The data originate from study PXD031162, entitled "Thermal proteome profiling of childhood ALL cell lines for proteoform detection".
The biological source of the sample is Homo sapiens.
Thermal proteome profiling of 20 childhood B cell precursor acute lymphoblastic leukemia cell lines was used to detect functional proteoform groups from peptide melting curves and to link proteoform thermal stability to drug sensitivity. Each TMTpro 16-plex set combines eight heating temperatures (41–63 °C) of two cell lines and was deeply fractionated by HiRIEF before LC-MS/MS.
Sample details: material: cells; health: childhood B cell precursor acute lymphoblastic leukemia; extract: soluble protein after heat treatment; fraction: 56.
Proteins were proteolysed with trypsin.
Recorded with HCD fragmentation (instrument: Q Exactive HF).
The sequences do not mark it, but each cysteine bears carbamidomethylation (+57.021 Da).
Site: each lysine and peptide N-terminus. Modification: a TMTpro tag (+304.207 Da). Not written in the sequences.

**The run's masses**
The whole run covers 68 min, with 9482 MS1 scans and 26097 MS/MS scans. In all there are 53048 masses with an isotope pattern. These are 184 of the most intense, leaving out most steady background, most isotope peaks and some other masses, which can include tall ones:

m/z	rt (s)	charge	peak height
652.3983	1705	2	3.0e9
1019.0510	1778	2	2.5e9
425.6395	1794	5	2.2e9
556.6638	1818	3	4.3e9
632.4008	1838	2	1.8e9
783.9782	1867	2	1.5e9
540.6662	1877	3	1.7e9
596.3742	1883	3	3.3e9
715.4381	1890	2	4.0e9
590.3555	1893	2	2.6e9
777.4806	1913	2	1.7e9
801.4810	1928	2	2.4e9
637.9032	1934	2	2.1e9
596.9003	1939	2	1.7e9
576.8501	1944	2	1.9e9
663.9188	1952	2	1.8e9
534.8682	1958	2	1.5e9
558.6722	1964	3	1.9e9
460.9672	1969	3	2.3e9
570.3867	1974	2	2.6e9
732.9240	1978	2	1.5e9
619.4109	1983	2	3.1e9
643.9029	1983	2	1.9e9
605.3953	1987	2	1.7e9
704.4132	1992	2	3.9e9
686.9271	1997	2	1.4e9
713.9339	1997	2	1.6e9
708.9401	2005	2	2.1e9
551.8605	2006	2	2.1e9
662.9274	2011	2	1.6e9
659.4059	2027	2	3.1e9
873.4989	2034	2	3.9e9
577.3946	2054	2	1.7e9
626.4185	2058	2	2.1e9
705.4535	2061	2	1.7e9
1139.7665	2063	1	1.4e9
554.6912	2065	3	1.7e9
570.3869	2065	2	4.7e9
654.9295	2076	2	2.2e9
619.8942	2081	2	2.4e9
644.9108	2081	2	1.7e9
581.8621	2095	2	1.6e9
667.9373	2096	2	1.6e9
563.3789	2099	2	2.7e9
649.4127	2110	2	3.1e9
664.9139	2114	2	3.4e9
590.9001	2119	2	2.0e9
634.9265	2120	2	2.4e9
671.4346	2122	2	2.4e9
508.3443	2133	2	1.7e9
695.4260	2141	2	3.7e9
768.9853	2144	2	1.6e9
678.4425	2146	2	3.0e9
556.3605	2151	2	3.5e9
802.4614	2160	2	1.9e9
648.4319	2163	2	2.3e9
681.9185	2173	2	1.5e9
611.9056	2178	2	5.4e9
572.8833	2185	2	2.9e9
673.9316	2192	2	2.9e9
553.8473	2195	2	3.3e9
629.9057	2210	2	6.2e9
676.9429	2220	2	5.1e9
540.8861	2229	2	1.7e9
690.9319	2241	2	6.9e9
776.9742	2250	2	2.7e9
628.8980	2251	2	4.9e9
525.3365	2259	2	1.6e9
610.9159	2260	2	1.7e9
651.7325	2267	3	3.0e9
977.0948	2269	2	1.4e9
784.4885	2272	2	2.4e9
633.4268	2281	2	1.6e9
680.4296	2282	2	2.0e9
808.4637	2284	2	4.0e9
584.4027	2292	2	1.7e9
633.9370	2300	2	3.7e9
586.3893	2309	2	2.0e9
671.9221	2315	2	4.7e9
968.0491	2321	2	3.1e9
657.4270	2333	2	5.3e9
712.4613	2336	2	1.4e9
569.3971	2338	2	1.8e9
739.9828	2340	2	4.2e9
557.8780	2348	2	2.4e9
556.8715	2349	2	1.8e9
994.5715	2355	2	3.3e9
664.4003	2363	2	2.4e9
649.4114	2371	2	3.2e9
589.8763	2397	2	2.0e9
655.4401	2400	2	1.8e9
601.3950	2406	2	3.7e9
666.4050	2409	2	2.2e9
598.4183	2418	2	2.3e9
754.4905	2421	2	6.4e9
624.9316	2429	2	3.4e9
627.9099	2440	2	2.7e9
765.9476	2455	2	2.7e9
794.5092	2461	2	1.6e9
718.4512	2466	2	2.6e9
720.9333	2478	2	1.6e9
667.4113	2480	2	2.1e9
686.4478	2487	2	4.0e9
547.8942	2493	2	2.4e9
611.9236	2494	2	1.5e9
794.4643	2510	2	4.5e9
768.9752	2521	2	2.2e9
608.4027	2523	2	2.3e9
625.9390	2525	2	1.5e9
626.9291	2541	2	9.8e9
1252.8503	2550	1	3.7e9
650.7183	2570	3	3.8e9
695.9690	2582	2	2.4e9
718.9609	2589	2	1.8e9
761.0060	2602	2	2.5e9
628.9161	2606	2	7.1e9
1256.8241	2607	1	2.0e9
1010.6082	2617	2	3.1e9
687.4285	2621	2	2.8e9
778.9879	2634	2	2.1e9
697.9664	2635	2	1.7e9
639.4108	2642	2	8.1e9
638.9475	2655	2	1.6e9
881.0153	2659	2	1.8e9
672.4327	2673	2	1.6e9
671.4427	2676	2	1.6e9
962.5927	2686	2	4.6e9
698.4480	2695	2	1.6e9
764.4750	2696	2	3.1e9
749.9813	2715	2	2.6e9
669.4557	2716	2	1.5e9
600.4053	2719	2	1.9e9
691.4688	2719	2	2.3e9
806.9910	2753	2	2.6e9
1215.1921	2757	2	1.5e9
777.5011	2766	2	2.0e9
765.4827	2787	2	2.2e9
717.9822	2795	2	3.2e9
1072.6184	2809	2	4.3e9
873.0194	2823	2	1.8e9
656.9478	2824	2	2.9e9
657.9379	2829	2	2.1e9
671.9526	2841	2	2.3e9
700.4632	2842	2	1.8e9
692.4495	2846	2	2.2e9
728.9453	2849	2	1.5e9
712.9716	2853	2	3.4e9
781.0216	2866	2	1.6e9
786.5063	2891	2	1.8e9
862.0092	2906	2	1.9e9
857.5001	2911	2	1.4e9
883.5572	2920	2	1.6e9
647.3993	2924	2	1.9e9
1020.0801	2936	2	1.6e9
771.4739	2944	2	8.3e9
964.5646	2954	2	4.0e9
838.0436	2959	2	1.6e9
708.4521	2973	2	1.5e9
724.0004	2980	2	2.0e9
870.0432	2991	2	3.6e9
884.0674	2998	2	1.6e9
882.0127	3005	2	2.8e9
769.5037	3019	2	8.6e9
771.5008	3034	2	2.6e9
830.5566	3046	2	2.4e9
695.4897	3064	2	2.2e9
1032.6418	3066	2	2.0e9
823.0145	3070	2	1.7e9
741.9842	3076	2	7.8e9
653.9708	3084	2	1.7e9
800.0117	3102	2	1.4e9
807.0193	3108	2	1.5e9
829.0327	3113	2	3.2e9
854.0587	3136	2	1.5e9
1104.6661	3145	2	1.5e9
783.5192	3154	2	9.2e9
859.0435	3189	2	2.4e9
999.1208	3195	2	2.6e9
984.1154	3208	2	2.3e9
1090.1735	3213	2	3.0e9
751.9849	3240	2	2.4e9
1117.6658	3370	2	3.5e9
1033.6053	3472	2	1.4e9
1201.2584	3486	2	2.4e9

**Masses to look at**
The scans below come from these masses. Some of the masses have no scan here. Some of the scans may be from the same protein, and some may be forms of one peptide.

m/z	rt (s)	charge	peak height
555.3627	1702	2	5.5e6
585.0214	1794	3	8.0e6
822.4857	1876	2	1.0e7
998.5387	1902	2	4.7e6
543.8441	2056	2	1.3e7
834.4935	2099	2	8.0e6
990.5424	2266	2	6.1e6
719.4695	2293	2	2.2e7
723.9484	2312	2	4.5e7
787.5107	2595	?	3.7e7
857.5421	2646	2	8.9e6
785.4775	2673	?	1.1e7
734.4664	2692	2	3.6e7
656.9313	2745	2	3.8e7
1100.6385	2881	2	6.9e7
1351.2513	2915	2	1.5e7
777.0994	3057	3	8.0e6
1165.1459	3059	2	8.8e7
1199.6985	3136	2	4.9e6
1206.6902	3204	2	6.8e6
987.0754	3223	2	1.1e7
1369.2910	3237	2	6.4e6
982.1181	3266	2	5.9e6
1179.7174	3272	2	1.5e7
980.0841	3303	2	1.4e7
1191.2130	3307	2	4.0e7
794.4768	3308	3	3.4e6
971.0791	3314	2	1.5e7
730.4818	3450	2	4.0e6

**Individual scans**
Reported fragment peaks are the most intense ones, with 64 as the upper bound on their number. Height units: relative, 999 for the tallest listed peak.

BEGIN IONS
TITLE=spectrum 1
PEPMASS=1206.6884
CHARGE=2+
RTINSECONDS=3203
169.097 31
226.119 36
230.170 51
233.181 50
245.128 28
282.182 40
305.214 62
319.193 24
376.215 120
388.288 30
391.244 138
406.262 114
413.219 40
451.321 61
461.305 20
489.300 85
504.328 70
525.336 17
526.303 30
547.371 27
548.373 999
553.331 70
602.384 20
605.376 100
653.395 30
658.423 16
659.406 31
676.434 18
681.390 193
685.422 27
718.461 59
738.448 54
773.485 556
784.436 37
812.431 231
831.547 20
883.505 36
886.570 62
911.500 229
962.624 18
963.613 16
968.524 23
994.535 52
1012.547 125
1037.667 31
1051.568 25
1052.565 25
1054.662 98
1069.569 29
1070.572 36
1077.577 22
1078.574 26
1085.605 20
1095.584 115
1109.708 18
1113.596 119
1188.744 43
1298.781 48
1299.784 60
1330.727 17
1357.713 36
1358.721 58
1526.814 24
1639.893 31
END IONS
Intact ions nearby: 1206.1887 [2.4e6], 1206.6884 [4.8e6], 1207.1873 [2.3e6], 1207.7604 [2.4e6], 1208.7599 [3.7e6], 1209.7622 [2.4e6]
Likeliest peptide: TFQMVTTPFPALPQPK with an M+1 precursor (high)
Protein: BRD4-interacting chromatin-remodeling complex-associated protein (BICRA, Q9NZM4)
Fragment annotation: 169.10 = int. PA | 226.12 = int. PQ | 245.13 = int. PF | 282.18 = int. PAL | 305.21 = tag ion | 406.26 = b1 | 413.22 = int. PFPA | 451.32 = y1 | 525.34 = a2 | 526.30 = int. PFPAL | 548.37 = y2 | 553.33 = b2 | 653.40 = a3 | 658.42 = y3-H2O | 659.41 = y3-NH3 | 676.43 = y3 | 681.39 = b3 | 773.49 = y4 | 784.44 = a4 | 812.43 = b4 | 883.51 = a5 | 886.57 = y5 | 911.50 = b5 | 994.54 = b6-H2O | 1012.55 = b6 | 1054.66 = y7 | 1085.61 = a7 | 1095.58 = b7-H2O | 1113.60 = b7 | 1298.78 = y9 | 1299.78 = y9 isotope | 1357.71 = b9 | 1358.72 = b9 isotope

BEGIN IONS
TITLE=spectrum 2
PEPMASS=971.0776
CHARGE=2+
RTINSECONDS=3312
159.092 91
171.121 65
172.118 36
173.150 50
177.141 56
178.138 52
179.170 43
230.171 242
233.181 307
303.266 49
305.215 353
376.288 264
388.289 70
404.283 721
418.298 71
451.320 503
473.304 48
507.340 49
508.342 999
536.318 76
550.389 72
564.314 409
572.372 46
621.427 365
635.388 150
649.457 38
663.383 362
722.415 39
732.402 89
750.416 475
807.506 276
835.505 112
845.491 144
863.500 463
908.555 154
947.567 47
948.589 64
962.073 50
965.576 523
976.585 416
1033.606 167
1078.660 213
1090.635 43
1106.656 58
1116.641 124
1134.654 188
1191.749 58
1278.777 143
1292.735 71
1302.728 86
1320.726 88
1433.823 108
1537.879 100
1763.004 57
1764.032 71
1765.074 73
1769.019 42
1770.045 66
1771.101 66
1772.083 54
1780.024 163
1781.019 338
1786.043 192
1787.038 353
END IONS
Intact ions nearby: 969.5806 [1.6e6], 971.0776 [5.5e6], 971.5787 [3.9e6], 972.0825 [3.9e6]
Likeliest peptide: VCVSLLGTWIGK (high)
Protein: (E3-independent) E2 ubiquitin-conjugating enzyme (UBE2O, Q9C0C9)
Fragment annotation: 159.09 = imm W | 305.22 = tag ion | 376.29 = a1 | 404.28 = b1 | 451.32 = y1 | 508.34 = y2 | 536.32 = a2 | 564.31 = b2 | 621.43 = y3 | 635.39 = a3 | 663.38 = b3 | 722.42 = a4 | 732.40 = b4-H2O | 750.42 = b4 | 807.51 = y4 | 835.51 = a5 | 845.49 = b5-H2O | 863.50 = b5 | 908.56 = y5 | 947.57 = y6-H2O | 948.59 = a6 | 962.07 = prec-H2O^2 | 965.58 = y6 | 976.59 = b6 | 1033.61 = b7 | 1078.66 = y7 | 1106.66 = a8 | 1116.64 = b8-H2O | 1134.65 = b8 | 1191.75 = y8 | 1278.78 = y9 | 1292.74 = a9 | 1302.73 = b9-H2O | 1320.73 = b9 | 1433.82 = b10 | 1537.88 = y11

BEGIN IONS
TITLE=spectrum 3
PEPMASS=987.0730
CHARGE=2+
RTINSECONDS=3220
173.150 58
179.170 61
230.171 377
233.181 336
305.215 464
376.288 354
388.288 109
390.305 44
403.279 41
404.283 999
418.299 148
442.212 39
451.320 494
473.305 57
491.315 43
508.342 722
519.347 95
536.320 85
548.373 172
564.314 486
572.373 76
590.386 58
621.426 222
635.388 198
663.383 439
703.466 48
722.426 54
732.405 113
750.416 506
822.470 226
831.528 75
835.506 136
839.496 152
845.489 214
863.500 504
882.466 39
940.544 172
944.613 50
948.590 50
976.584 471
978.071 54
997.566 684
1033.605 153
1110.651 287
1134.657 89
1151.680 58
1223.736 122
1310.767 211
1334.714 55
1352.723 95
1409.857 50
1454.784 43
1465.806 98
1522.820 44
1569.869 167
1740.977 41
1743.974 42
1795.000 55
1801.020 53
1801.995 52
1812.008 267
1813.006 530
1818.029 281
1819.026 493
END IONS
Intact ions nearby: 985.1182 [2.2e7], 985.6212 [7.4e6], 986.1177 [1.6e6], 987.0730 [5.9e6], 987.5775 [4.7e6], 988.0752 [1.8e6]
Against scan 2, this peptide measures about 31.99 Da heavier. Shared peaks include scan 2's b4, b5, b6, b7, b8, y1, y2 and y3. Moved by the same mass: scan 2's b9 to 1352.72, b10 to 1465.81, y4 to 839.50, y5 to 940.54, y6 to 997.57.
Likeliest peptide: VCVSLLGTW[+31.9898]IGK (fairly high)
Protein: (E3-independent) E2 ubiquitin-conjugating enzyme (UBE2O, Q9C0C9)
Fragment annotation: 305.22 = tag ion | 376.29 = a1 | 404.28 = b1 | 451.32 = y1 | 491.32 = y2-NH3 | 508.34 = y2 | 536.32 = a2 | 564.31 = b2 | 621.43 = y3 | 635.39 = a3 | 663.38 = b3 | 732.41 = b4-H2O | 750.42 = b4 | 822.47 = y4-NH3 | 835.51 = a5 | 839.50 = y4 | 845.49 = b5-H2O | 863.50 = b5 | 940.54 = y5 | 948.59 = a6 | 976.58 = b6 | 978.07 = prec-H2O^2 | 997.57 = y6 | 1033.61 = b7 | 1110.65 = y7 | 1134.66 = b8 | 1223.74 = y8 | 1310.77 = y9 | 1334.71 = b9-H2O | 1352.72 = b9 | 1465.81 = b10 | 1522.82 = b11 | 1569.87 = y11

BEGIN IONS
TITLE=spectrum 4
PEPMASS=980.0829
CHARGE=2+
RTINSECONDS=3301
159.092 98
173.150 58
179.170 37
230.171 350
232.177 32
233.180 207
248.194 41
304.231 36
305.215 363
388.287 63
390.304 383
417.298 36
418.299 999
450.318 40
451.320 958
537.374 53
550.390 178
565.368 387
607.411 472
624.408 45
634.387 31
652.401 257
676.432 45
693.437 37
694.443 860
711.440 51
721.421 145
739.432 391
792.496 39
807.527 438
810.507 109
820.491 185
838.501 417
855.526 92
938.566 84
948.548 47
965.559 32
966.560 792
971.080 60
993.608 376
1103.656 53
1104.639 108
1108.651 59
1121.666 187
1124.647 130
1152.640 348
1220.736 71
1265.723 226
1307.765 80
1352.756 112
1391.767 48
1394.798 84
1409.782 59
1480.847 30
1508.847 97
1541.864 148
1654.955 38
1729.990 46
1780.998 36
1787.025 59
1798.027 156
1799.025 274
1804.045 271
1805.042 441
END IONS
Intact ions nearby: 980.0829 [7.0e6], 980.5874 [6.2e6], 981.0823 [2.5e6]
Likeliest peptide: IFSSVQWLSGVK (high)
Protein: (E3-independent) E2 ubiquitin-conjugating enzyme (UBE2O, Q9C0C9)
Fragment annotation: 159.09 = imm W | 305.22 = tag ion | 390.30 = a1 | 418.30 = b1 | 451.32 = y1 | 537.37 = a2 | 550.39 = y2 | 565.37 = b2 | 607.41 = y3 | 624.41 = a3 | 634.39 = b3-H2O | 652.40 = b3 | 676.43 = y4-H2O | 694.44 = y4 | 711.44 = a4 | 721.42 = b4-H2O | 739.43 = b4 | 807.53 = y5 | 810.51 = a5 | 820.49 = b5-H2O | 838.50 = b5 | 938.57 = a6 | 948.55 = b6-H2O | 966.56 = b6 | 971.08 = prec-H2O^2 | 993.61 = y6 | 1103.66 = y7-H2O | 1104.64 = y7-NH3 | 1121.67 = y7 | 1124.65 = a7 | 1152.64 = b7 | 1220.74 = y8 | 1265.72 = b8 | 1307.77 = y9 | 1352.76 = b9 | 1391.77 = b10-H2O | 1394.80 = y10 | 1409.78 = b10 | 1480.85 = a11 | 1508.85 = b11 | 1541.86 = y11

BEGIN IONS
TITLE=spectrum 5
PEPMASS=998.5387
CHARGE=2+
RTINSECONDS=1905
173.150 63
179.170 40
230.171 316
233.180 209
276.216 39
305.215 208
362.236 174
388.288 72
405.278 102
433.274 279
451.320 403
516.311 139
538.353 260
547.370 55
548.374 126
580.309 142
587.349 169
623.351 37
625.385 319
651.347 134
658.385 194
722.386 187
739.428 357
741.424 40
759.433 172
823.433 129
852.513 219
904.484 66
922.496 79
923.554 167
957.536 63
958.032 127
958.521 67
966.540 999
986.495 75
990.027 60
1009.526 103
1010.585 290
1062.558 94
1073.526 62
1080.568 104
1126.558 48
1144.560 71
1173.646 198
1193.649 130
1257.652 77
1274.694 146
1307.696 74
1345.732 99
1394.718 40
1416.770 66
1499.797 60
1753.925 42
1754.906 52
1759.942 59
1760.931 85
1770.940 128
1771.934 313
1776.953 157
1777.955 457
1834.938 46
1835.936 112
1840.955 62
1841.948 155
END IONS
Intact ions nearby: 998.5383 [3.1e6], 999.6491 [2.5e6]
Likeliest peptide: GAM[+15.9949]AATYSALNSSK (high)
Protein: Ribosomal protein S6 kinase alpha-1 (RPS6KA1, Q15418)
Fragment annotation: 305.22 = tag ion | 362.24 = b1 | 405.28 = a2 | 433.27 = b2 | 451.32 = y1 | 516.31 = b3-CH4SO | 538.35 = y2 | 580.31 = b3 | 587.35 = b4-CH4SO | 623.35 = a4 | 625.39 = y3 | 651.35 = b4 | 658.39 = b5-CH4SO | 722.39 = b5 | 739.43 = y4 | 759.43 = b6-CH4SO | 823.43 = b6 | 852.51 = y5 | 922.50 = b7-CH4SO | 923.55 = y6 | 966.54 = prec-CH4SO^2 | 986.50 = b7 | 990.03 = prec-NH3^2 | 1009.53 = b8-CH4SO | 1010.59 = y7 | 1073.53 = b8 | 1080.57 = b9-CH4SO | 1126.56 = b9-H2O | 1144.56 = b9 | 1173.65 = y8 | 1193.65 = b10-CH4SO | 1257.65 = b10 | 1274.69 = y9 | 1307.70 = b11-CH4SO | 1345.73 = y10 | 1394.72 = b12-CH4SO | 1416.77 = y11 | 1499.80 = y12-CH4SO

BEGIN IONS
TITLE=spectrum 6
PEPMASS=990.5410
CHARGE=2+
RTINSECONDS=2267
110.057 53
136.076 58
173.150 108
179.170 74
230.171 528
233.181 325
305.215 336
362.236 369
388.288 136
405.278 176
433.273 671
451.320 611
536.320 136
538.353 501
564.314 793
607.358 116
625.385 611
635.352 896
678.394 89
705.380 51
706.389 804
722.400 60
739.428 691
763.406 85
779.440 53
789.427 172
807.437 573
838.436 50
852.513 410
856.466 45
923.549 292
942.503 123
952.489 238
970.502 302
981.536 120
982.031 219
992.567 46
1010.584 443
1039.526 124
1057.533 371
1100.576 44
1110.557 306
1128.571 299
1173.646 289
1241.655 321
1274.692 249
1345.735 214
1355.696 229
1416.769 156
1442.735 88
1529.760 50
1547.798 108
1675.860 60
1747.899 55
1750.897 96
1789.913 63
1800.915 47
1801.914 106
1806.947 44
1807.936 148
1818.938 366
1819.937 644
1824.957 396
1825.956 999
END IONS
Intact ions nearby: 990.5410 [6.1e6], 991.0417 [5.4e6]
Against scan 5, this peptide measures about 16.00 Da lighter. Shared peaks include scan 5's y4, y5, y6, y7, y8, y9, y10 and y11. Shifted by that mass: that scan's b3 to 564.31, b4 to 635.35, b5 to 706.39, b6 to 807.44, b7 to 970.50.
Likeliest peptide: GAMAATYSALNSSK (high)
Protein: Ribosomal protein S6 kinase alpha-1 (RPS6KA1, Q15418)
Fragment annotation: 136.08 = imm Y | 305.22 = tag ion | 362.24 = b1 | 405.28 = a2 | 433.27 = b2 | 451.32 = y1 | 536.32 = a3 | 538.35 = y2 | 564.31 = b3 | 607.36 = a4 | 625.39 = y3 | 635.35 = b4 | 678.39 = a5 | 706.39 = b5 | 722.40 = y4-NH3 | 739.43 = y4 | 779.44 = a6 | 789.43 = b6-H2O | 807.44 = b6 | 852.51 = y5 | 923.55 = y6 | 942.50 = a7 | 952.49 = b7-H2O | 970.50 = b7 | 981.54 = prec-H2O^2 | 982.03 = prec-NH3^2 | 992.57 = y7-H2O | 1010.58 = y7 | 1039.53 = b8-H2O | 1057.53 = b8 | 1100.58 = a9 | 1110.56 = b9-H2O | 1128.57 = b9 | 1173.65 = y8 | 1241.66 = b10 | 1274.69 = y9 | 1345.74 = y10 | 1355.70 = b11 | 1416.77 = y11 | 1442.74 = b12 | 1529.76 = b13 | 1547.80 = y12

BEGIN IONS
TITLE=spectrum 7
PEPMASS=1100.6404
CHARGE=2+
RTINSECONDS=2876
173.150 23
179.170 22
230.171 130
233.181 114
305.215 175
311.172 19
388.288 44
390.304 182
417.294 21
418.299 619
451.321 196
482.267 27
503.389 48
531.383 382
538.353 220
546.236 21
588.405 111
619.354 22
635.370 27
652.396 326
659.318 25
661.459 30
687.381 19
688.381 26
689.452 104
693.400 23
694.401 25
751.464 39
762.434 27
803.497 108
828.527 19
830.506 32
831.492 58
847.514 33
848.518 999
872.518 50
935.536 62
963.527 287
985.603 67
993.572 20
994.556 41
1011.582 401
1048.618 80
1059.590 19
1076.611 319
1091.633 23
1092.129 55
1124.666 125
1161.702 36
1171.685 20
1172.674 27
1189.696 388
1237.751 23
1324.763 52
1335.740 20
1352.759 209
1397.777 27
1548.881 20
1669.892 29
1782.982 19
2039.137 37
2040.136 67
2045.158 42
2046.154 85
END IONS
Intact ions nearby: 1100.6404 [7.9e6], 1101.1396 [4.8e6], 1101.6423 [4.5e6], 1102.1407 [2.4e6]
Likeliest peptide: LIGTNCIIYPVNSK (high)
Protein: (E3-independent) E2 ubiquitin-conjugating enzyme (UBE2O, Q9C0C9)
Fragment annotation: 305.22 = tag ion | 311.17 = int. PVN | 390.30 = a1 | 418.30 = b1 | 451.32 = y1 | 503.39 = a2 | 531.38 = b2 | 538.35 = y2 | 588.41 = b3 | 635.37 = y3-NH3 | 652.40 = y3 | 661.46 = a4 | 689.45 = b4 | 751.46 = y4 | 803.50 = b5 | 830.51 = y5-H2O | 831.49 = y5-NH3 | 848.52 = y5 | 935.54 = a6 | 963.53 = b6 | 993.57 = y6-H2O | 994.56 = y6-NH3 | 1011.58 = y6 | 1048.62 = a7 | 1059.59 = b7-NH3 | 1076.61 = b7 | 1091.63 = prec-H2O^2 | 1092.13 = prec-NH3^2 | 1124.67 = y7 | 1161.70 = a8 | 1171.69 = b8-H2O | 1172.67 = b8-NH3 | 1189.70 = b8 | 1237.75 = y8 | 1324.76 = a9 | 1335.74 = b9-NH3 | 1352.76 = b9 | 1397.78 = y9 | 1548.88 = b11 | 1669.89 = y12 | 1782.98 = y13

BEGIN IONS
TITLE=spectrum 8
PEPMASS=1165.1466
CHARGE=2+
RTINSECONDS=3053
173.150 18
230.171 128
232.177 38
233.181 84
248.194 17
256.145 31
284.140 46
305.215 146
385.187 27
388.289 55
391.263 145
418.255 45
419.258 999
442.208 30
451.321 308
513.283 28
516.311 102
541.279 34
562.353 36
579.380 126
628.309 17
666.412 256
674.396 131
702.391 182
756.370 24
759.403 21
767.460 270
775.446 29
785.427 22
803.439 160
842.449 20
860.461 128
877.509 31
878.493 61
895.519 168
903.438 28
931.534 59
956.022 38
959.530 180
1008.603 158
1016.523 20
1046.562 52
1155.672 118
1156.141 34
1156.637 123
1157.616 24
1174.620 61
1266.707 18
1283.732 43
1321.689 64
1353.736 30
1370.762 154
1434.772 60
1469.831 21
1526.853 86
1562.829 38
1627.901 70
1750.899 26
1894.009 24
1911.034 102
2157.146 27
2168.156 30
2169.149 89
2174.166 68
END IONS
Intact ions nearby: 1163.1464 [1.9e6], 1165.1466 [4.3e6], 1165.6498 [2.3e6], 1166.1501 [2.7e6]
Likeliest peptide: NPWTGVSQFLQTSQK (high)
Protein: Ethanolamine-phosphate cytidylyltransferase (PCYT2, Q99447)
Fragment annotation: 256.15 = int. PW-CO | 284.14 = int. PW | 305.22 = tag ion | 385.19 = int. PWT | 391.26 = a1 | 419.26 = b1 | 442.21 = int. PWTG | 451.32 = y1 | 516.31 = b2 | 541.28 = int. PWTGV | 562.35 = y2-NH3 | 579.38 = y2 | 628.31 = int. PWTGVS | 666.41 = y3 | 674.40 = a3 | 702.39 = b3 | 767.46 = y4 | 775.45 = a4 | 785.43 = b4-H2O | 803.44 = b4 | 842.45 = b5-H2O | 860.46 = b5 | 877.51 = y5-H2O | 878.49 = y5-NH3 | 895.52 = y5 | 931.53 = a6 | 956.02 = y14^2 | 959.53 = b6 | 1008.60 = y6 | 1046.56 = b7 | 1155.67 = y7 | 1156.14 = prec-H2O^2 | 1156.64 = prec-NH3^2 | 1174.62 = b8 | 1266.71 = y8-NH3 | 1283.73 = y8 | 1321.69 = b9 | 1353.74 = y9-NH3 | 1370.76 = y9 | 1434.77 = b10 | 1469.83 = y10 | 1526.85 = y11 | 1562.83 = b11 | 1627.90 = y12 | 1750.90 = b13 | 1894.01 = y14-NH3 | 1911.03 = y14

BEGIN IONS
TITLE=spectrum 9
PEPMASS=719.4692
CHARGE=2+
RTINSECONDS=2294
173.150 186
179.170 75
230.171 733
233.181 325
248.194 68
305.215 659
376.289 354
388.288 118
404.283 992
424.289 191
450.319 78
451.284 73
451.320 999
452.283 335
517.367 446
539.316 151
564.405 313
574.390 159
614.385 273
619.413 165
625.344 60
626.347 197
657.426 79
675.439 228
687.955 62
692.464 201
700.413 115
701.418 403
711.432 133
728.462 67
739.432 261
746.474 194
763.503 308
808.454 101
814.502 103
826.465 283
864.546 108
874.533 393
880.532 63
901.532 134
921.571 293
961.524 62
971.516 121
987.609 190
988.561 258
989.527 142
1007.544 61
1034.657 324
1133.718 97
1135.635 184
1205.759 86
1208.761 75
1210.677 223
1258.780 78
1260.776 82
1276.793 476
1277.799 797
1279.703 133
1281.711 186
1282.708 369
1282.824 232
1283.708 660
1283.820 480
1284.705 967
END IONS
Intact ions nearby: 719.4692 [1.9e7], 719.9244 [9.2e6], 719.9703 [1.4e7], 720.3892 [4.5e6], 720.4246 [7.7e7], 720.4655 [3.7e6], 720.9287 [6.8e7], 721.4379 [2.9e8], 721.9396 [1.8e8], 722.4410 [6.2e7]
Likeliest peptide: VLGTAQLK (high)
Protein: Coiled-coil and C2 domain-containing protein 1A (CC2D1A, Q6P1N0)
Fragment annotation: 305.22 = tag ion | 376.29 = a1 | 404.28 = b1 | 451.32 = y1 | 452.28 = y6-H2O^2 | 517.37 = b2 | 564.41 = y2 | 574.39 = b3 | 657.43 = b4-H2O | 675.44 = b4 | 692.46 = y3 | 728.46 = b5-H2O | 746.47 = b5 | 763.50 = y4 | 864.55 = y5 | 874.53 = b6 | 921.57 = y6 | 987.61 = b7 | 1034.66 = y7

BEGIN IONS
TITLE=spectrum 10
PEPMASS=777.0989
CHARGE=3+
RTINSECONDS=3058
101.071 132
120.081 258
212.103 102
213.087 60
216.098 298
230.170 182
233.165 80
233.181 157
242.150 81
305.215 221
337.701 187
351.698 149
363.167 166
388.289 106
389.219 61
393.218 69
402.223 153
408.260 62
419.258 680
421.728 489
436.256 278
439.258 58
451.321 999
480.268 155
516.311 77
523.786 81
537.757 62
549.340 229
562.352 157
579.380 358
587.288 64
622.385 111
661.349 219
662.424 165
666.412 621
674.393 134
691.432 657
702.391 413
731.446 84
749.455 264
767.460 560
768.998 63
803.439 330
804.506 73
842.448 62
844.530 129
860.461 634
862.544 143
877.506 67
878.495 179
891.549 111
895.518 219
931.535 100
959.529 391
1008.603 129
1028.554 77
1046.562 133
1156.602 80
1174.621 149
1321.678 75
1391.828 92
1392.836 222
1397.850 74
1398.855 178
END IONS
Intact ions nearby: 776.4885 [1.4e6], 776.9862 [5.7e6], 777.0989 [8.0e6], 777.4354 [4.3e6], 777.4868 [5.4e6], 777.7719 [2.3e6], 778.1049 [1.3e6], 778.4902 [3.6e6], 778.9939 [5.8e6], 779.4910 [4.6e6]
The same neutral mass as scan 8, at another charge and at about the same time. Shared peaks include that scan's b8, b9, y1, y2, y3, y4, y5 and y6.
Likeliest peptide: NPWTGVSQFLQTSQK (high)
Protein: Ethanolamine-phosphate cytidylyltransferase (PCYT2, Q99447)
Fragment annotation: 101.07 = imm Q | 120.08 = imm F | 216.10 = int. SQ | 242.15 = int. LQ | 305.22 = tag ion | 363.17 = int. SQF | 389.22 = int. QFL | 419.26 = b1 | 439.26 = y5-H2O^2 | 451.32 = y1 | 516.31 = b2 | 562.35 = y2-NH3 | 579.38 = y2 | 666.41 = y3 | 674.39 = a3 | 702.39 = b3 | 749.46 = y4-H2O | 767.46 = y4 | 803.44 = b4 | 842.45 = b5-H2O | 860.46 = b5 | 877.51 = y5-H2O | 878.50 = y5-NH3 | 895.52 = y5 | 931.54 = a6 | 959.53 = b6 | 1008.60 = y6 | 1028.55 = b7-H2O | 1046.56 = b7 | 1156.60 = b8-H2O | 1174.62 = b8 | 1321.68 = b9

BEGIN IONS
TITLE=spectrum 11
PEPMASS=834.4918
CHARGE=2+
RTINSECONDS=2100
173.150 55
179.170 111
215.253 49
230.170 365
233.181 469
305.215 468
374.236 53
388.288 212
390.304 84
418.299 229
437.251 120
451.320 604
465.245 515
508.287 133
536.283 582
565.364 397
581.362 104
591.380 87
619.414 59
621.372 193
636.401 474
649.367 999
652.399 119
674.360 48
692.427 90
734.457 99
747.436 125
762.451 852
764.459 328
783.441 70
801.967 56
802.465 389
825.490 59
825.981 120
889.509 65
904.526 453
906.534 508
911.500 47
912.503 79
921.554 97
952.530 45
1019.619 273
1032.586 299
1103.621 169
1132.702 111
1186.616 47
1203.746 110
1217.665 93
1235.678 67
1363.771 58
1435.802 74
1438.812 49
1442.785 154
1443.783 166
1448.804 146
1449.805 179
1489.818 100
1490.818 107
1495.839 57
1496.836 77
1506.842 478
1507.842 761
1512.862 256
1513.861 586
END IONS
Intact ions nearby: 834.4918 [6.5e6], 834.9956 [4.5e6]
Likeliest peptide: CALLAAQANK (high)
Protein: Rabankyrin-5 (ANKFY1, Q9P2R3)
Fragment annotation: 305.22 = tag ion | 437.25 = a1 | 451.32 = y1 | 465.25 = b1 | 508.29 = a2 | 536.28 = b2 | 565.36 = y2 | 621.37 = a3 | 636.40 = y3 | 649.37 = b3 | 734.46 = a4 | 747.44 = y4-NH3 | 762.45 = b4 | 764.46 = y4 | 825.49 = prec-H2O^2 | 825.98 = prec-NH3^2 | 889.51 = y6-NH3 | 904.53 = b6 | 906.53 = y6 | 1019.62 = y7 | 1032.59 = b7 | 1103.62 = b8 | 1132.70 = y8 | 1203.75 = y9 | 1217.67 = b9

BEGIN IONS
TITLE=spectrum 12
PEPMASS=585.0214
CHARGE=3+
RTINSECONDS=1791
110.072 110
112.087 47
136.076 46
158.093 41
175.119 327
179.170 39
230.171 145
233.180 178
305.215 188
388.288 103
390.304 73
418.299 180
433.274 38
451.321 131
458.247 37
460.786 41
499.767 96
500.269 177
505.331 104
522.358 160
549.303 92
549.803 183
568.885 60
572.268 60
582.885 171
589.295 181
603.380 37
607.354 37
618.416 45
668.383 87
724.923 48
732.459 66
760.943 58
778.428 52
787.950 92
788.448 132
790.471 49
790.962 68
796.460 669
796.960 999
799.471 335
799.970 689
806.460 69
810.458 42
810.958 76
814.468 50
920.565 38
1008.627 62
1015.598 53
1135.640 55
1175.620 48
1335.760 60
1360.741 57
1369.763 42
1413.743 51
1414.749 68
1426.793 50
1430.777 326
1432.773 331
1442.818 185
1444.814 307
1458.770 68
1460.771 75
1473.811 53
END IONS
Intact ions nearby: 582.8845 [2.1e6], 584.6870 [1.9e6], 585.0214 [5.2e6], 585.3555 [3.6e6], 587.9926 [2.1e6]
Likeliest peptide: LSINKPTSER (high)
Protein: Kinetochore protein NDC80 homolog (NDC80, O14777)
Fragment annotation: 112.09 = imm R-NH3 | 158.09 = y1-NH3 | 175.12 = y1 | 305.22 = tag ion | 390.30 = a1 | 418.30 = b1 | 505.33 = b2 | 572.27 = y5-NH3 | 582.89 = b5^2 | 589.30 = y5 | 618.42 = b3 | 668.38 = y9^2 | 732.46 = b4 | 1135.64 = y7 | 1335.76 = y9

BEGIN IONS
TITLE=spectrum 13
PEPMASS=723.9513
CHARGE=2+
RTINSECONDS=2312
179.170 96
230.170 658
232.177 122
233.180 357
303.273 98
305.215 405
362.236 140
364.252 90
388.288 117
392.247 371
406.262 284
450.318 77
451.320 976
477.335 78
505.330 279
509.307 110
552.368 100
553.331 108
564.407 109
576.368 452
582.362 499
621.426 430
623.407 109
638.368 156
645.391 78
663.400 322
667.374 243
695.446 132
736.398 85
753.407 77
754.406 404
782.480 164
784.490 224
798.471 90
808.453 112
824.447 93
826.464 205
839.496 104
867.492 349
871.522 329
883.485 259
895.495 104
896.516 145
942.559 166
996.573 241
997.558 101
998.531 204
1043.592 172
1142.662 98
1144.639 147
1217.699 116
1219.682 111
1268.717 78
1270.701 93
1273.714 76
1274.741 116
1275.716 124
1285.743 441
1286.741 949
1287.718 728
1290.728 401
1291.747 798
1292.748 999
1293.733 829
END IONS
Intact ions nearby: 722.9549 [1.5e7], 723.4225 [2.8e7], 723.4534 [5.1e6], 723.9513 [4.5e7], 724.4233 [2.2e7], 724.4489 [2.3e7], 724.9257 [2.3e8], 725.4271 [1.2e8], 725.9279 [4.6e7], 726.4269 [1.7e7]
Likeliest peptide: SLASYGLK (fairly high)
Protein: Protein DDI1 homolog 2 (DDI2, Q5TDH0)
Fragment annotation: 305.22 = tag ion | 364.25 = a1 | 392.25 = b1 | 451.32 = y1 | 477.34 = a2 | 505.33 = b2 | 564.41 = y2 | 576.37 = b3 | 621.43 = y3 | 645.39 = b4-H2O | 663.40 = b4 | 784.49 = y4 | 798.47 = a5 | 808.45 = b5-H2O | 826.46 = b5 | 871.52 = y5 | 883.49 = b6 | 942.56 = y6 | 996.57 = b7

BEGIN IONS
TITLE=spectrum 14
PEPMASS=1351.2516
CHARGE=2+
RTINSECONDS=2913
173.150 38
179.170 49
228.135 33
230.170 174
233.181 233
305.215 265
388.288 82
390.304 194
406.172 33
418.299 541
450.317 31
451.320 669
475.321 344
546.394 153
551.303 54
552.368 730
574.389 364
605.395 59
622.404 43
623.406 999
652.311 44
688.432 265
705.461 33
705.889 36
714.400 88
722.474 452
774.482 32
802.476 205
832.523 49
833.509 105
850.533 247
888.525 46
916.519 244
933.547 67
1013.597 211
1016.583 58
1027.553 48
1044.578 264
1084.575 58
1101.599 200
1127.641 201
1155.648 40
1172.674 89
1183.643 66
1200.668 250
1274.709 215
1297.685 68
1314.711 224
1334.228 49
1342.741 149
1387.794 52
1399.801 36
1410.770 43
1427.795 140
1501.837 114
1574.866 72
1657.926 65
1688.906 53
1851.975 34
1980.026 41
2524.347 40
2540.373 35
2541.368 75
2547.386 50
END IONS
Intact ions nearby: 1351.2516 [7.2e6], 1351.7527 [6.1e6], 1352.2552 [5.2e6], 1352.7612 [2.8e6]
Likeliest peptide: LGVNNNQGVNIFNYQVATK (high)
Protein: Rabankyrin-5 (ANKFY1, Q9P2R3)
Fragment annotation: 228.14 = int. NI | 305.22 = tag ion | 390.30 = a1 | 406.17 = int. NYQ | 418.30 = b1 | 451.32 = y1 | 475.32 = b2 | 546.39 = a3 | 552.37 = y2 | 574.39 = b3 | 605.40 = y3-H2O | 623.41 = y3 | 688.43 = b4 | 722.47 = y4 | 774.48 = a5 | 802.48 = b5 | 832.52 = y5-H2O | 833.51 = y5-NH3 | 850.53 = y5 | 888.53 = a6 | 916.52 = b6 | 1013.60 = y6 | 1016.58 = a7 | 1027.55 = b7-NH3 | 1044.58 = b7 | 1084.58 = b8-NH3 | 1101.60 = b8 | 1127.64 = y7 | 1172.67 = a9 | 1183.64 = b9-NH3 | 1200.67 = b9 | 1274.71 = y8 | 1297.69 = b10-NH3 | 1314.71 = b10 | 1342.74 = prec-NH3^2 | 1387.79 = y9 | 1399.80 = a11 | 1410.77 = b11-NH3 | 1427.80 = b11 | 1501.84 = y10 | 1574.87 = b12 | 1657.93 = y12 | 1688.91 = b13 | 1851.98 = b14 | 1980.03 = b15

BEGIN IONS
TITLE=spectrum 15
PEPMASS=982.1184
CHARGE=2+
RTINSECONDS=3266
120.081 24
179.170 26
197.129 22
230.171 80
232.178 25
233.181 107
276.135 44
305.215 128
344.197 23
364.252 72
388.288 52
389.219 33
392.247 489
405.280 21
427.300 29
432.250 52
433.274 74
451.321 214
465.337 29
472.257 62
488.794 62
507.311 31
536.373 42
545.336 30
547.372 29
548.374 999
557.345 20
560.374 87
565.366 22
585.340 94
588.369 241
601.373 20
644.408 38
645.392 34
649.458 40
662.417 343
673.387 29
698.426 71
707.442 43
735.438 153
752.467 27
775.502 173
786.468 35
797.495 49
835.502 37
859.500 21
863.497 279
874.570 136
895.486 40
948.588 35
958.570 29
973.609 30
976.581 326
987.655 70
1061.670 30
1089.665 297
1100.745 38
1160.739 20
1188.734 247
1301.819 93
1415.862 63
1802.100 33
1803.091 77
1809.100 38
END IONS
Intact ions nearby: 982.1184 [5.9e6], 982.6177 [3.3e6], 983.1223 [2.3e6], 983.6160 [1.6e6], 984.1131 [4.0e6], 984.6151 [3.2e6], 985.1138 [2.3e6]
Likeliest peptide: SPVFQLIVINPK (high)
Protein: Partner and localizer of BRCA2 (PALB2, Q86YC2)
Fragment annotation: 120.08 = imm F | 197.13 = int. PV | 276.14 = int. FQ | 305.22 = tag ion | 344.20 = int. PVF | 364.25 = a1 | 389.22 = int. FQL | 392.25 = b1 | 451.32 = y1 | 472.26 = int. PVFQ | 548.37 = y2 | 560.37 = a3 | 585.34 = int. PVFQL | 588.37 = b3 | 644.41 = y3-H2O | 645.39 = y3-NH3 | 662.42 = y3 | 698.43 = int. PVFQLI | 707.44 = a4 | 735.44 = b4 | 775.50 = y4 | 835.50 = a5 | 863.50 = b5 | 874.57 = y5 | 948.59 = a6 | 958.57 = b6-H2O | 973.61 = prec-NH3^2 | 976.58 = b6 | 987.66 = y6 | 1061.67 = a7 | 1089.67 = b7 | 1100.75 = y7 | 1160.74 = a8 | 1188.73 = b8 | 1301.82 = b9 | 1415.86 = b10

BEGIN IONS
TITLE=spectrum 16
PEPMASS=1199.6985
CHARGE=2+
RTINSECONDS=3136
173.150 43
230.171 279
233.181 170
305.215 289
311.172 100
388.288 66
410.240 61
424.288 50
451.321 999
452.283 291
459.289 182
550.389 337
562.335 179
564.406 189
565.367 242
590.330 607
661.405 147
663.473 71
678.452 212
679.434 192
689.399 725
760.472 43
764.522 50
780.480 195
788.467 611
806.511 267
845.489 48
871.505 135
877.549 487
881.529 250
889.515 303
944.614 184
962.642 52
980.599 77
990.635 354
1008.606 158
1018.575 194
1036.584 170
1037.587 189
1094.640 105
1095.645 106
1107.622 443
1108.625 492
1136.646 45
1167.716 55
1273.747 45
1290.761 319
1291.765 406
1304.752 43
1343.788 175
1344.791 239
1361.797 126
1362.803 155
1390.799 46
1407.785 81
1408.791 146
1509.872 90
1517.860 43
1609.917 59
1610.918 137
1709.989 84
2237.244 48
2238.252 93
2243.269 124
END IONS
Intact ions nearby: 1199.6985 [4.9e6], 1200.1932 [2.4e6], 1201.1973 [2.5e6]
Likeliest peptide: FILQAIPSSQ[+0.9840]PM[+15.9949]TVLK (fairly high)
Protein: ETS-related transcription factor Elf-1 (ELF1, P32519)
Fragment annotation: 305.22 = tag ion | 410.24 = int. QAIP | 424.29 = a1 | 451.32 = y1 | 452.28 = b1 | 564.41 = y2 | 565.37 = b2 | 663.47 = y3 | 678.45 = b3 | 764.52 = y4 | 806.51 = b4 | 877.55 = b5 | 944.61 = y6-CH4SO | 962.64 = a6 | 990.64 = b6 | 1008.61 = y6 | 1362.80 = a10 | 1390.80 = b10
Likely co-fragmented peptide: PGMVVTFAPVNVTTEVK/2 at m/z 1199.19, with 459.29 = b2 | 550.39 = y2 | 590.33 = b3 | 679.43 = y3 | 689.40 = b4 | 780.48 = y4 | 788.47 = b5 | 881.53 = y5 | 889.52 = b6 | 980.60 = y6 | 1036.58 = b7 | 1094.64 = y7 | 1107.62 = b8 | 1290.76 = y9 | 1361.80 = y10 | 1609.92 = y12

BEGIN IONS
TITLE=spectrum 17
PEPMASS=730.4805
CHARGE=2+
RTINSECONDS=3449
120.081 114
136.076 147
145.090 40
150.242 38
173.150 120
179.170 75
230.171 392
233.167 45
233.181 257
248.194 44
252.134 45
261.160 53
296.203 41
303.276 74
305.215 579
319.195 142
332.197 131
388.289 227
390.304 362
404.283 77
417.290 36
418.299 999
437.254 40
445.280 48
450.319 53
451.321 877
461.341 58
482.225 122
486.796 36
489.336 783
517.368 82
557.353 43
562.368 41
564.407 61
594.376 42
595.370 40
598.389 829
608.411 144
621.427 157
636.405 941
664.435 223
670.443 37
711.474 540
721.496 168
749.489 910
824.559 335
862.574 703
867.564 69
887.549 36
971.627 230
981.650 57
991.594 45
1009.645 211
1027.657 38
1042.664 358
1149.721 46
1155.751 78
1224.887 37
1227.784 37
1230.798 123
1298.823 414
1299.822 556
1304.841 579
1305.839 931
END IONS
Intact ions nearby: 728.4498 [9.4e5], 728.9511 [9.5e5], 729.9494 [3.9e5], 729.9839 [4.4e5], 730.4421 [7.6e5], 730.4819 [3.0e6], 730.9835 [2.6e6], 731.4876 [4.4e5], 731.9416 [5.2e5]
Likeliest peptide: LAFLLFK (high)
Protein: Large ribosomal subunit protein mL38 (MRPL38, Q96DV4)
Fragment annotation: 120.08 = imm F | 233.17 = int. FL-CO | 261.16 = int. FL | 305.22 = tag ion | 332.20 = int. AFL | 390.30 = a1 | 418.30 = b1 | 445.28 = int. AFLL | 451.32 = y1 | 461.34 = a2 | 489.34 = b2 | 598.39 = y2 | 608.41 = a3 | 636.41 = b3 | 711.47 = y3 | 721.50 = a4 | 749.49 = b4 | 824.56 = y4 | 862.57 = b5 | 971.63 = y5 | 981.65 = a6 | 1009.65 = b6 | 1042.66 = y6

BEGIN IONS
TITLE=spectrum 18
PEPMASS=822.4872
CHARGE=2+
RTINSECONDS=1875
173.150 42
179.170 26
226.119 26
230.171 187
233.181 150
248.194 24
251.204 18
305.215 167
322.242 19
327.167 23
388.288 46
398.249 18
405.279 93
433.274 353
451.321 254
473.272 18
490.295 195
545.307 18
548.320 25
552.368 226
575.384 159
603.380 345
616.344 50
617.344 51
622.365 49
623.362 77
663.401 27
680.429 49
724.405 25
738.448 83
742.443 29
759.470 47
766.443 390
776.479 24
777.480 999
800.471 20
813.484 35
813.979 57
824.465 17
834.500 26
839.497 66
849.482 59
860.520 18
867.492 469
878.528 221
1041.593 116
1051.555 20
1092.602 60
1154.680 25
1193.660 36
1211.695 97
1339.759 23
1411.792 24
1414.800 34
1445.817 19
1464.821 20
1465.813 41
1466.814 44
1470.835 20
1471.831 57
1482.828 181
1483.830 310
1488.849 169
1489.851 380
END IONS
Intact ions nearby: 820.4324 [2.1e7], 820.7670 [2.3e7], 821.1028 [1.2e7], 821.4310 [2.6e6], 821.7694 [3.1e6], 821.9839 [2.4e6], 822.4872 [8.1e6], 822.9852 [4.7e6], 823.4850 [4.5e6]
Likeliest peptide: QGLYTPQTK (high)
Protein: Kinetochore protein NDC80 homolog (NDC80, O14777)
Fragment annotation: 226.12 = int. PQ | 305.22 = tag ion | 327.17 = int. TPQ | 405.28 = a1 | 433.27 = b1 | 451.32 = y1 | 473.27 = b2-NH3 | 490.30 = b2 | 552.37 = y2 | 575.38 = a3 | 603.38 = b3 | 663.40 = y3-NH3 | 680.43 = y3 | 738.45 = a4 | 759.47 = y4-H2O | 766.44 = b4 | 777.48 = y4 | 813.48 = prec-H2O^2 | 813.98 = prec-NH3^2 | 839.50 = a5 | 849.48 = b5-H2O | 860.52 = y5-H2O | 867.49 = b5 | 878.53 = y5 | 1041.59 = y6 | 1092.60 = b7 | 1154.68 = y7 | 1193.66 = b8 | 1211.70 = y8

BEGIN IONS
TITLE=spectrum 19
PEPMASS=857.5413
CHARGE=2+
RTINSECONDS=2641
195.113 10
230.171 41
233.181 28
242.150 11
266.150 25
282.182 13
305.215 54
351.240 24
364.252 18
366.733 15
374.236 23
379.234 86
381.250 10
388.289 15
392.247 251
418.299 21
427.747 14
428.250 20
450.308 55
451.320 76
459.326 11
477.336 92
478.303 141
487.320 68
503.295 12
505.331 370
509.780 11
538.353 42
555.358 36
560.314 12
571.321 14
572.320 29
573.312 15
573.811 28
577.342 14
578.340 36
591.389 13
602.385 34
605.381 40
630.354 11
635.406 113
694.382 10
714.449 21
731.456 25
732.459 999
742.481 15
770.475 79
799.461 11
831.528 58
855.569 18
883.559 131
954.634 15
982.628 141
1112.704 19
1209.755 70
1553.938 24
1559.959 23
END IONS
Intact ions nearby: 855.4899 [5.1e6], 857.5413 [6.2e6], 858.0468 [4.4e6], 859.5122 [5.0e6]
Likeliest peptide: SLPPALVPPSK (high)
Protein: Epidermal growth factor receptor substrate 15 (EPS15, P42566)
Fragment annotation: 195.11 = int. PP | 266.15 = int. PPA | 282.18 = int. PAL | 305.22 = tag ion | 364.25 = a1 | 379.23 = int. LPPA | 381.25 = int. PALV | 392.25 = b1 | 451.32 = y1 | 477.34 = a2 | 478.30 = int. PPALV | 487.32 = b2-H2O | 505.33 = b2 | 538.35 = y2 | 602.39 = b3 | 605.38 = y9^2 | 635.41 = y3 | 714.45 = y4-H2O | 732.46 = y4 | 742.48 = a5 | 770.48 = b5 | 831.53 = y5 | 855.57 = a6 | 883.56 = b6 | 954.63 = a7 | 982.63 = b7 | 1112.70 = y8 | 1209.76 = y9

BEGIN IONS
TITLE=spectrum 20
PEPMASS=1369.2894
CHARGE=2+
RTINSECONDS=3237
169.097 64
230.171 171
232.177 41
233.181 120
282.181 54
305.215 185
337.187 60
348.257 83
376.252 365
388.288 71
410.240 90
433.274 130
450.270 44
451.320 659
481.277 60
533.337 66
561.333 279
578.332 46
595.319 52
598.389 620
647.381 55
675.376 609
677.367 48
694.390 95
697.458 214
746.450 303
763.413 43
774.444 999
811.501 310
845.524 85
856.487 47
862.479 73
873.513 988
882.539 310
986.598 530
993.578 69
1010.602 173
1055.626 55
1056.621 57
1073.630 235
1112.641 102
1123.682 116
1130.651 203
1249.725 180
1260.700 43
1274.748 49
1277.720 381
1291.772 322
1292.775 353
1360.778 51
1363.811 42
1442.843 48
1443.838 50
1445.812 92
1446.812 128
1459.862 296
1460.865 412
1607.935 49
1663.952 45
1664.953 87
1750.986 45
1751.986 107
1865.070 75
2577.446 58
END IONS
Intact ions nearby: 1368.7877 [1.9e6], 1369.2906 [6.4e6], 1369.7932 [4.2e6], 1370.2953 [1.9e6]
Likeliest peptide: AGQNVVLSGFPAPALQANVFK with an M+1 precursor (high)
Protein: BRD4-interacting chromatin-remodeling complex-associated protein (BICRA, Q9NZM4)
Fragment annotation: 169.10 = int. PA | 282.18 = int. PAL | 305.22 = tag ion | 337.19 = int. PAPA | 348.26 = a1 | 376.25 = b1 | 410.24 = int. PALQ | 433.27 = b2 | 450.27 = int. PAPAL | 451.32 = y1 | 481.28 = int. PALQA | 533.34 = a3 | 561.33 = b3 | 578.33 = int. PAPALQ | 595.32 = int. PALQAN | 598.39 = y2 | 647.38 = a4 | 675.38 = b4 | 697.46 = y3 | 746.45 = a5 | 774.44 = b5 | 811.50 = y4 | 856.49 = b6-NH3 | 873.51 = b6 | 882.54 = y5 | 986.60 = b7 | 993.58 = y6-NH3 | 1010.60 = y6 | 1055.63 = b8-H2O | 1056.62 = b8-H2O isotope | 1073.63 = b8 | 1112.64 = b9-H2O | 1123.68 = y7 | 1130.65 = b9 | 1249.73 = a10 | 1260.70 = b10-NH3 | 1274.75 = y9-NH3 | 1277.72 = b10 | 1291.77 = y9 | 1292.78 = y9 isotope | 1442.84 = y11-NH3 | 1443.84 = y11-NH3 isotope | 1445.81 = b12 | 1446.81 = b12 isotope | 1459.86 = y11 | 1460.87 = y11 isotope | 1663.95 = y13 | 1664.95 = y13 isotope | 1750.99 = y14 | 1751.99 = y14 isotope

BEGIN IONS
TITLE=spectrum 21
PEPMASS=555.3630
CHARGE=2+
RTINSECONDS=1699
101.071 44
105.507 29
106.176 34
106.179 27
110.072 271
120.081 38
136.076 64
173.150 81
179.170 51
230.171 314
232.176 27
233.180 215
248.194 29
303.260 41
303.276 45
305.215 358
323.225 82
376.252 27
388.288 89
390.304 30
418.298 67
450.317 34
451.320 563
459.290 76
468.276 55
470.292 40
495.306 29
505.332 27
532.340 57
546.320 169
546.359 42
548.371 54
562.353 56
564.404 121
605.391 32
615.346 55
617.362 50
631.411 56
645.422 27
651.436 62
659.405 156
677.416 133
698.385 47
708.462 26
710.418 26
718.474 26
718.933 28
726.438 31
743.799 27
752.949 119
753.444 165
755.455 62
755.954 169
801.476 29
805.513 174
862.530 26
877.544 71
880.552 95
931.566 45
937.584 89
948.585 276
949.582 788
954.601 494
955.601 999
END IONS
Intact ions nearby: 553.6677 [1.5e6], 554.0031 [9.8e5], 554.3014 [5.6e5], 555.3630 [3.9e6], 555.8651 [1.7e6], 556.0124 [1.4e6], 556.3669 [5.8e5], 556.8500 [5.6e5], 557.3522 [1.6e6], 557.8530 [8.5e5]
Likeliest peptide: none found

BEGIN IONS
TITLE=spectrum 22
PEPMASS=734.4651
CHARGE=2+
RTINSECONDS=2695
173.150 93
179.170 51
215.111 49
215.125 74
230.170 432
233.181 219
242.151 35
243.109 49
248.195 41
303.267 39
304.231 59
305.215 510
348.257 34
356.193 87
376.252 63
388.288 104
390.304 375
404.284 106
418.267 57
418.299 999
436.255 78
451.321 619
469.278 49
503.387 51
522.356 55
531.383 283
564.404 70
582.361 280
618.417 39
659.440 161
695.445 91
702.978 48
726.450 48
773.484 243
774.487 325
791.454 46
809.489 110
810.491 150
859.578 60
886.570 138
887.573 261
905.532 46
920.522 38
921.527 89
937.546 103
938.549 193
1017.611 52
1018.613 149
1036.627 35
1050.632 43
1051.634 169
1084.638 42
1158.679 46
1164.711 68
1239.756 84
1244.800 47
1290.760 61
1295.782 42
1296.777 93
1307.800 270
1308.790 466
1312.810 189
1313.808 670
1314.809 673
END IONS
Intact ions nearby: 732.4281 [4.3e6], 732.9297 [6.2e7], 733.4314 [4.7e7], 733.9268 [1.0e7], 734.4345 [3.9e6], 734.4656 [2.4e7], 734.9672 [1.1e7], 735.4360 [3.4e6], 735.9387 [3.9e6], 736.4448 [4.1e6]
Likeliest peptide: LIQNIMK (high)
Protein: Cysteine desulfurase (NFS1, Q9Y697)
Fragment annotation: 305.22 = tag ion | 356.19 = int. IQN | 390.30 = a1 | 418.30 = b1 | 451.32 = y1 | 469.28 = y5^2 | 503.39 = a2 | 531.38 = b2 | 582.36 = y2 | 659.44 = b3 | 695.45 = y3 | 773.48 = b4 | 809.49 = y4 | 886.57 = b5 | 920.52 = y5-NH3 | 937.55 = y5 | 1017.61 = b6 | 1050.63 = y6

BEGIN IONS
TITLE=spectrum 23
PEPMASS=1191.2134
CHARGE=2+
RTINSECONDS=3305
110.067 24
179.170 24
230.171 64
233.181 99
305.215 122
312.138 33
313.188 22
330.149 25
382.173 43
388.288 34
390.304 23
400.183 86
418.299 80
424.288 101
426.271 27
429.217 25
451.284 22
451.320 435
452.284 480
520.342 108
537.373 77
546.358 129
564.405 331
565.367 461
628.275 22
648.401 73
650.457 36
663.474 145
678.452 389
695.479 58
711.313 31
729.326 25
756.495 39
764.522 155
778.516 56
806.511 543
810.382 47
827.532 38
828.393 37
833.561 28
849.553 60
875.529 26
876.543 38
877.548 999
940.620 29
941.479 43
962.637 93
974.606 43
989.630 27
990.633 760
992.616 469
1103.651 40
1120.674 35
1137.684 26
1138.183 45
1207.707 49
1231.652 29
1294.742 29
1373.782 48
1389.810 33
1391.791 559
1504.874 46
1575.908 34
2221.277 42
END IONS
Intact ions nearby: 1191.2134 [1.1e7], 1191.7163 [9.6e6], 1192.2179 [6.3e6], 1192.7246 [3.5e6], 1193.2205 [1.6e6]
Relative to scan 16, this peptide measures about 16.97 Da lighter. The peaks in common include scan 16's b3, b4, b5, b6, y1, y2, y3 and y4.
Likeliest peptide: FILQAIPSSQPMTVLK (high)
Protein: ETS-related transcription factor Elf-1 (ELF1, P32519)
Fragment annotation: 305.22 = tag ion | 312.14 = int. PMT-H2O | 313.19 = int. LQA | 330.15 = int. PMT | 400.18 = int. PSSQ | 424.29 = a1 | 426.27 = int. ILQA | 429.22 = int. PMTV | 451.32 = y1 | 452.28 = b1 | 537.37 = a2 | 564.41 = y2 | 565.37 = b2 | 628.28 = int. PSSQPM | 650.46 = a3 | 663.47 = y3 | 678.45 = b3 | 764.52 = y4 | 778.52 = a4 | 806.51 = b4 | 849.55 = a5 | 877.55 = b5 | 962.64 = a6 | 974.61 = y6-H2O | 990.63 = b6 | 992.62 = y6 | 1103.65 = y7-NH3 | 1120.67 = y7 | 1207.71 = y8 | 1294.74 = y9 | 1373.78 = y10-H2O | 1389.81 = b10 | 1391.79 = y10 | 1504.87 = y11 | 1575.91 = y12

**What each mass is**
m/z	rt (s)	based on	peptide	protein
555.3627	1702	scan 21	no label	-
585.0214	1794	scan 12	LSINKPTSER	NDC80
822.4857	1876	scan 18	QGLYTPQTK	NDC80
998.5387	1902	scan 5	GAM[+15.9949]AATYSALNSSK	RPS6KA1
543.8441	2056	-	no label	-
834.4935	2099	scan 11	CALLAAQANK	ANKFY1
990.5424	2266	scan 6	GAMAATYSALNSSK	RPS6KA1
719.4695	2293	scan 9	VLGTAQLK	CC2D1A
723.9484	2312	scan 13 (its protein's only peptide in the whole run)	SLASYGLK	DDI2 (rests on one peptide)
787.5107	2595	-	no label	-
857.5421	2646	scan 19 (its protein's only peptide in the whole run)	SLPPALVPPSK	EPS15 (rests on one peptide)
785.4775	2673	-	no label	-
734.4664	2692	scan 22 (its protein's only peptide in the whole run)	LIQNIMK	NFS1 (rests on one peptide)
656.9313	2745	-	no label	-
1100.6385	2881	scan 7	LIGTNCIIYPVNSK	UBE2O
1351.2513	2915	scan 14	LGVNNNQGVNIFNYQVATK	ANKFY1
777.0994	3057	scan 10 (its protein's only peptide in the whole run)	NPWTGVSQFLQTSQK	PCYT2 (rests on one peptide)
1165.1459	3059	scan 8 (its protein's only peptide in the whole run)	NPWTGVSQFLQTSQK	PCYT2 (rests on one peptide)
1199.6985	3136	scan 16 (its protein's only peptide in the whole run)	FILQAIPSSQ[+0.9840]PM[+15.9949]TVLK	ELF1 (rests on one peptide)
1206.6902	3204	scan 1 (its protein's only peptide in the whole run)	TFQMVTTPFPALPQPK with an M+1 precursor	BICRA (rests on one peptide)
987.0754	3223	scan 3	VCVSLLGTW[+31.9898]IGK	UBE2O
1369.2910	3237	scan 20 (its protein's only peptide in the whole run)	AGQNVVLSGFPAPALQANVFK with an M+1 precursor	BICRA (rests on one peptide)
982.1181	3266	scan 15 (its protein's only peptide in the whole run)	SPVFQLIVINPK	PALB2 (rests on one peptide)
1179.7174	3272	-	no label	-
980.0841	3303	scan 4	IFSSVQWLSGVK	UBE2O
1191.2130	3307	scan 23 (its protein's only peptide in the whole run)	FILQAIPSSQPMTVLK	ELF1 (rests on one peptide)
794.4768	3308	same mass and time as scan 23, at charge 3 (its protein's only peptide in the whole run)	FILQAIPSSQPMTVLK	ELF1 (rests on one peptide)
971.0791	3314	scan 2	VCVSLLGTWIGK	UBE2O
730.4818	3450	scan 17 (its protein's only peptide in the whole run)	LAFLLFK	MRPL38 (rests on one peptide)

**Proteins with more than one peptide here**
- Scans 1 and 20: 2 peptides of BRD4-interacting chromatin-remodeling complex-associated protein (BICRA, Q9NZM4). These scans cover residues 405-425 and 942-957 of its 1560 residues.
- Scans 2, 3, 4 and 7: 3 peptides of (E3-independent) E2 ubiquitin-conjugating enzyme (UBE2O, Q9C0C9). These scans cover residues 177-190, 272-283 and 1039-1050 of its 1292 residues.
- Scans 11 and 14: 2 peptides of Rabankyrin-5 (ANKFY1, Q9P2R3). These scans cover residues 34-43 and 1070-1088 of its 1169 residues.
- Scans 12 and 18: 2 peptides of Kinetochore protein NDC80 homolog (NDC80, O14777). These scans cover residues 27-35 and 43-52 of its 642 residues.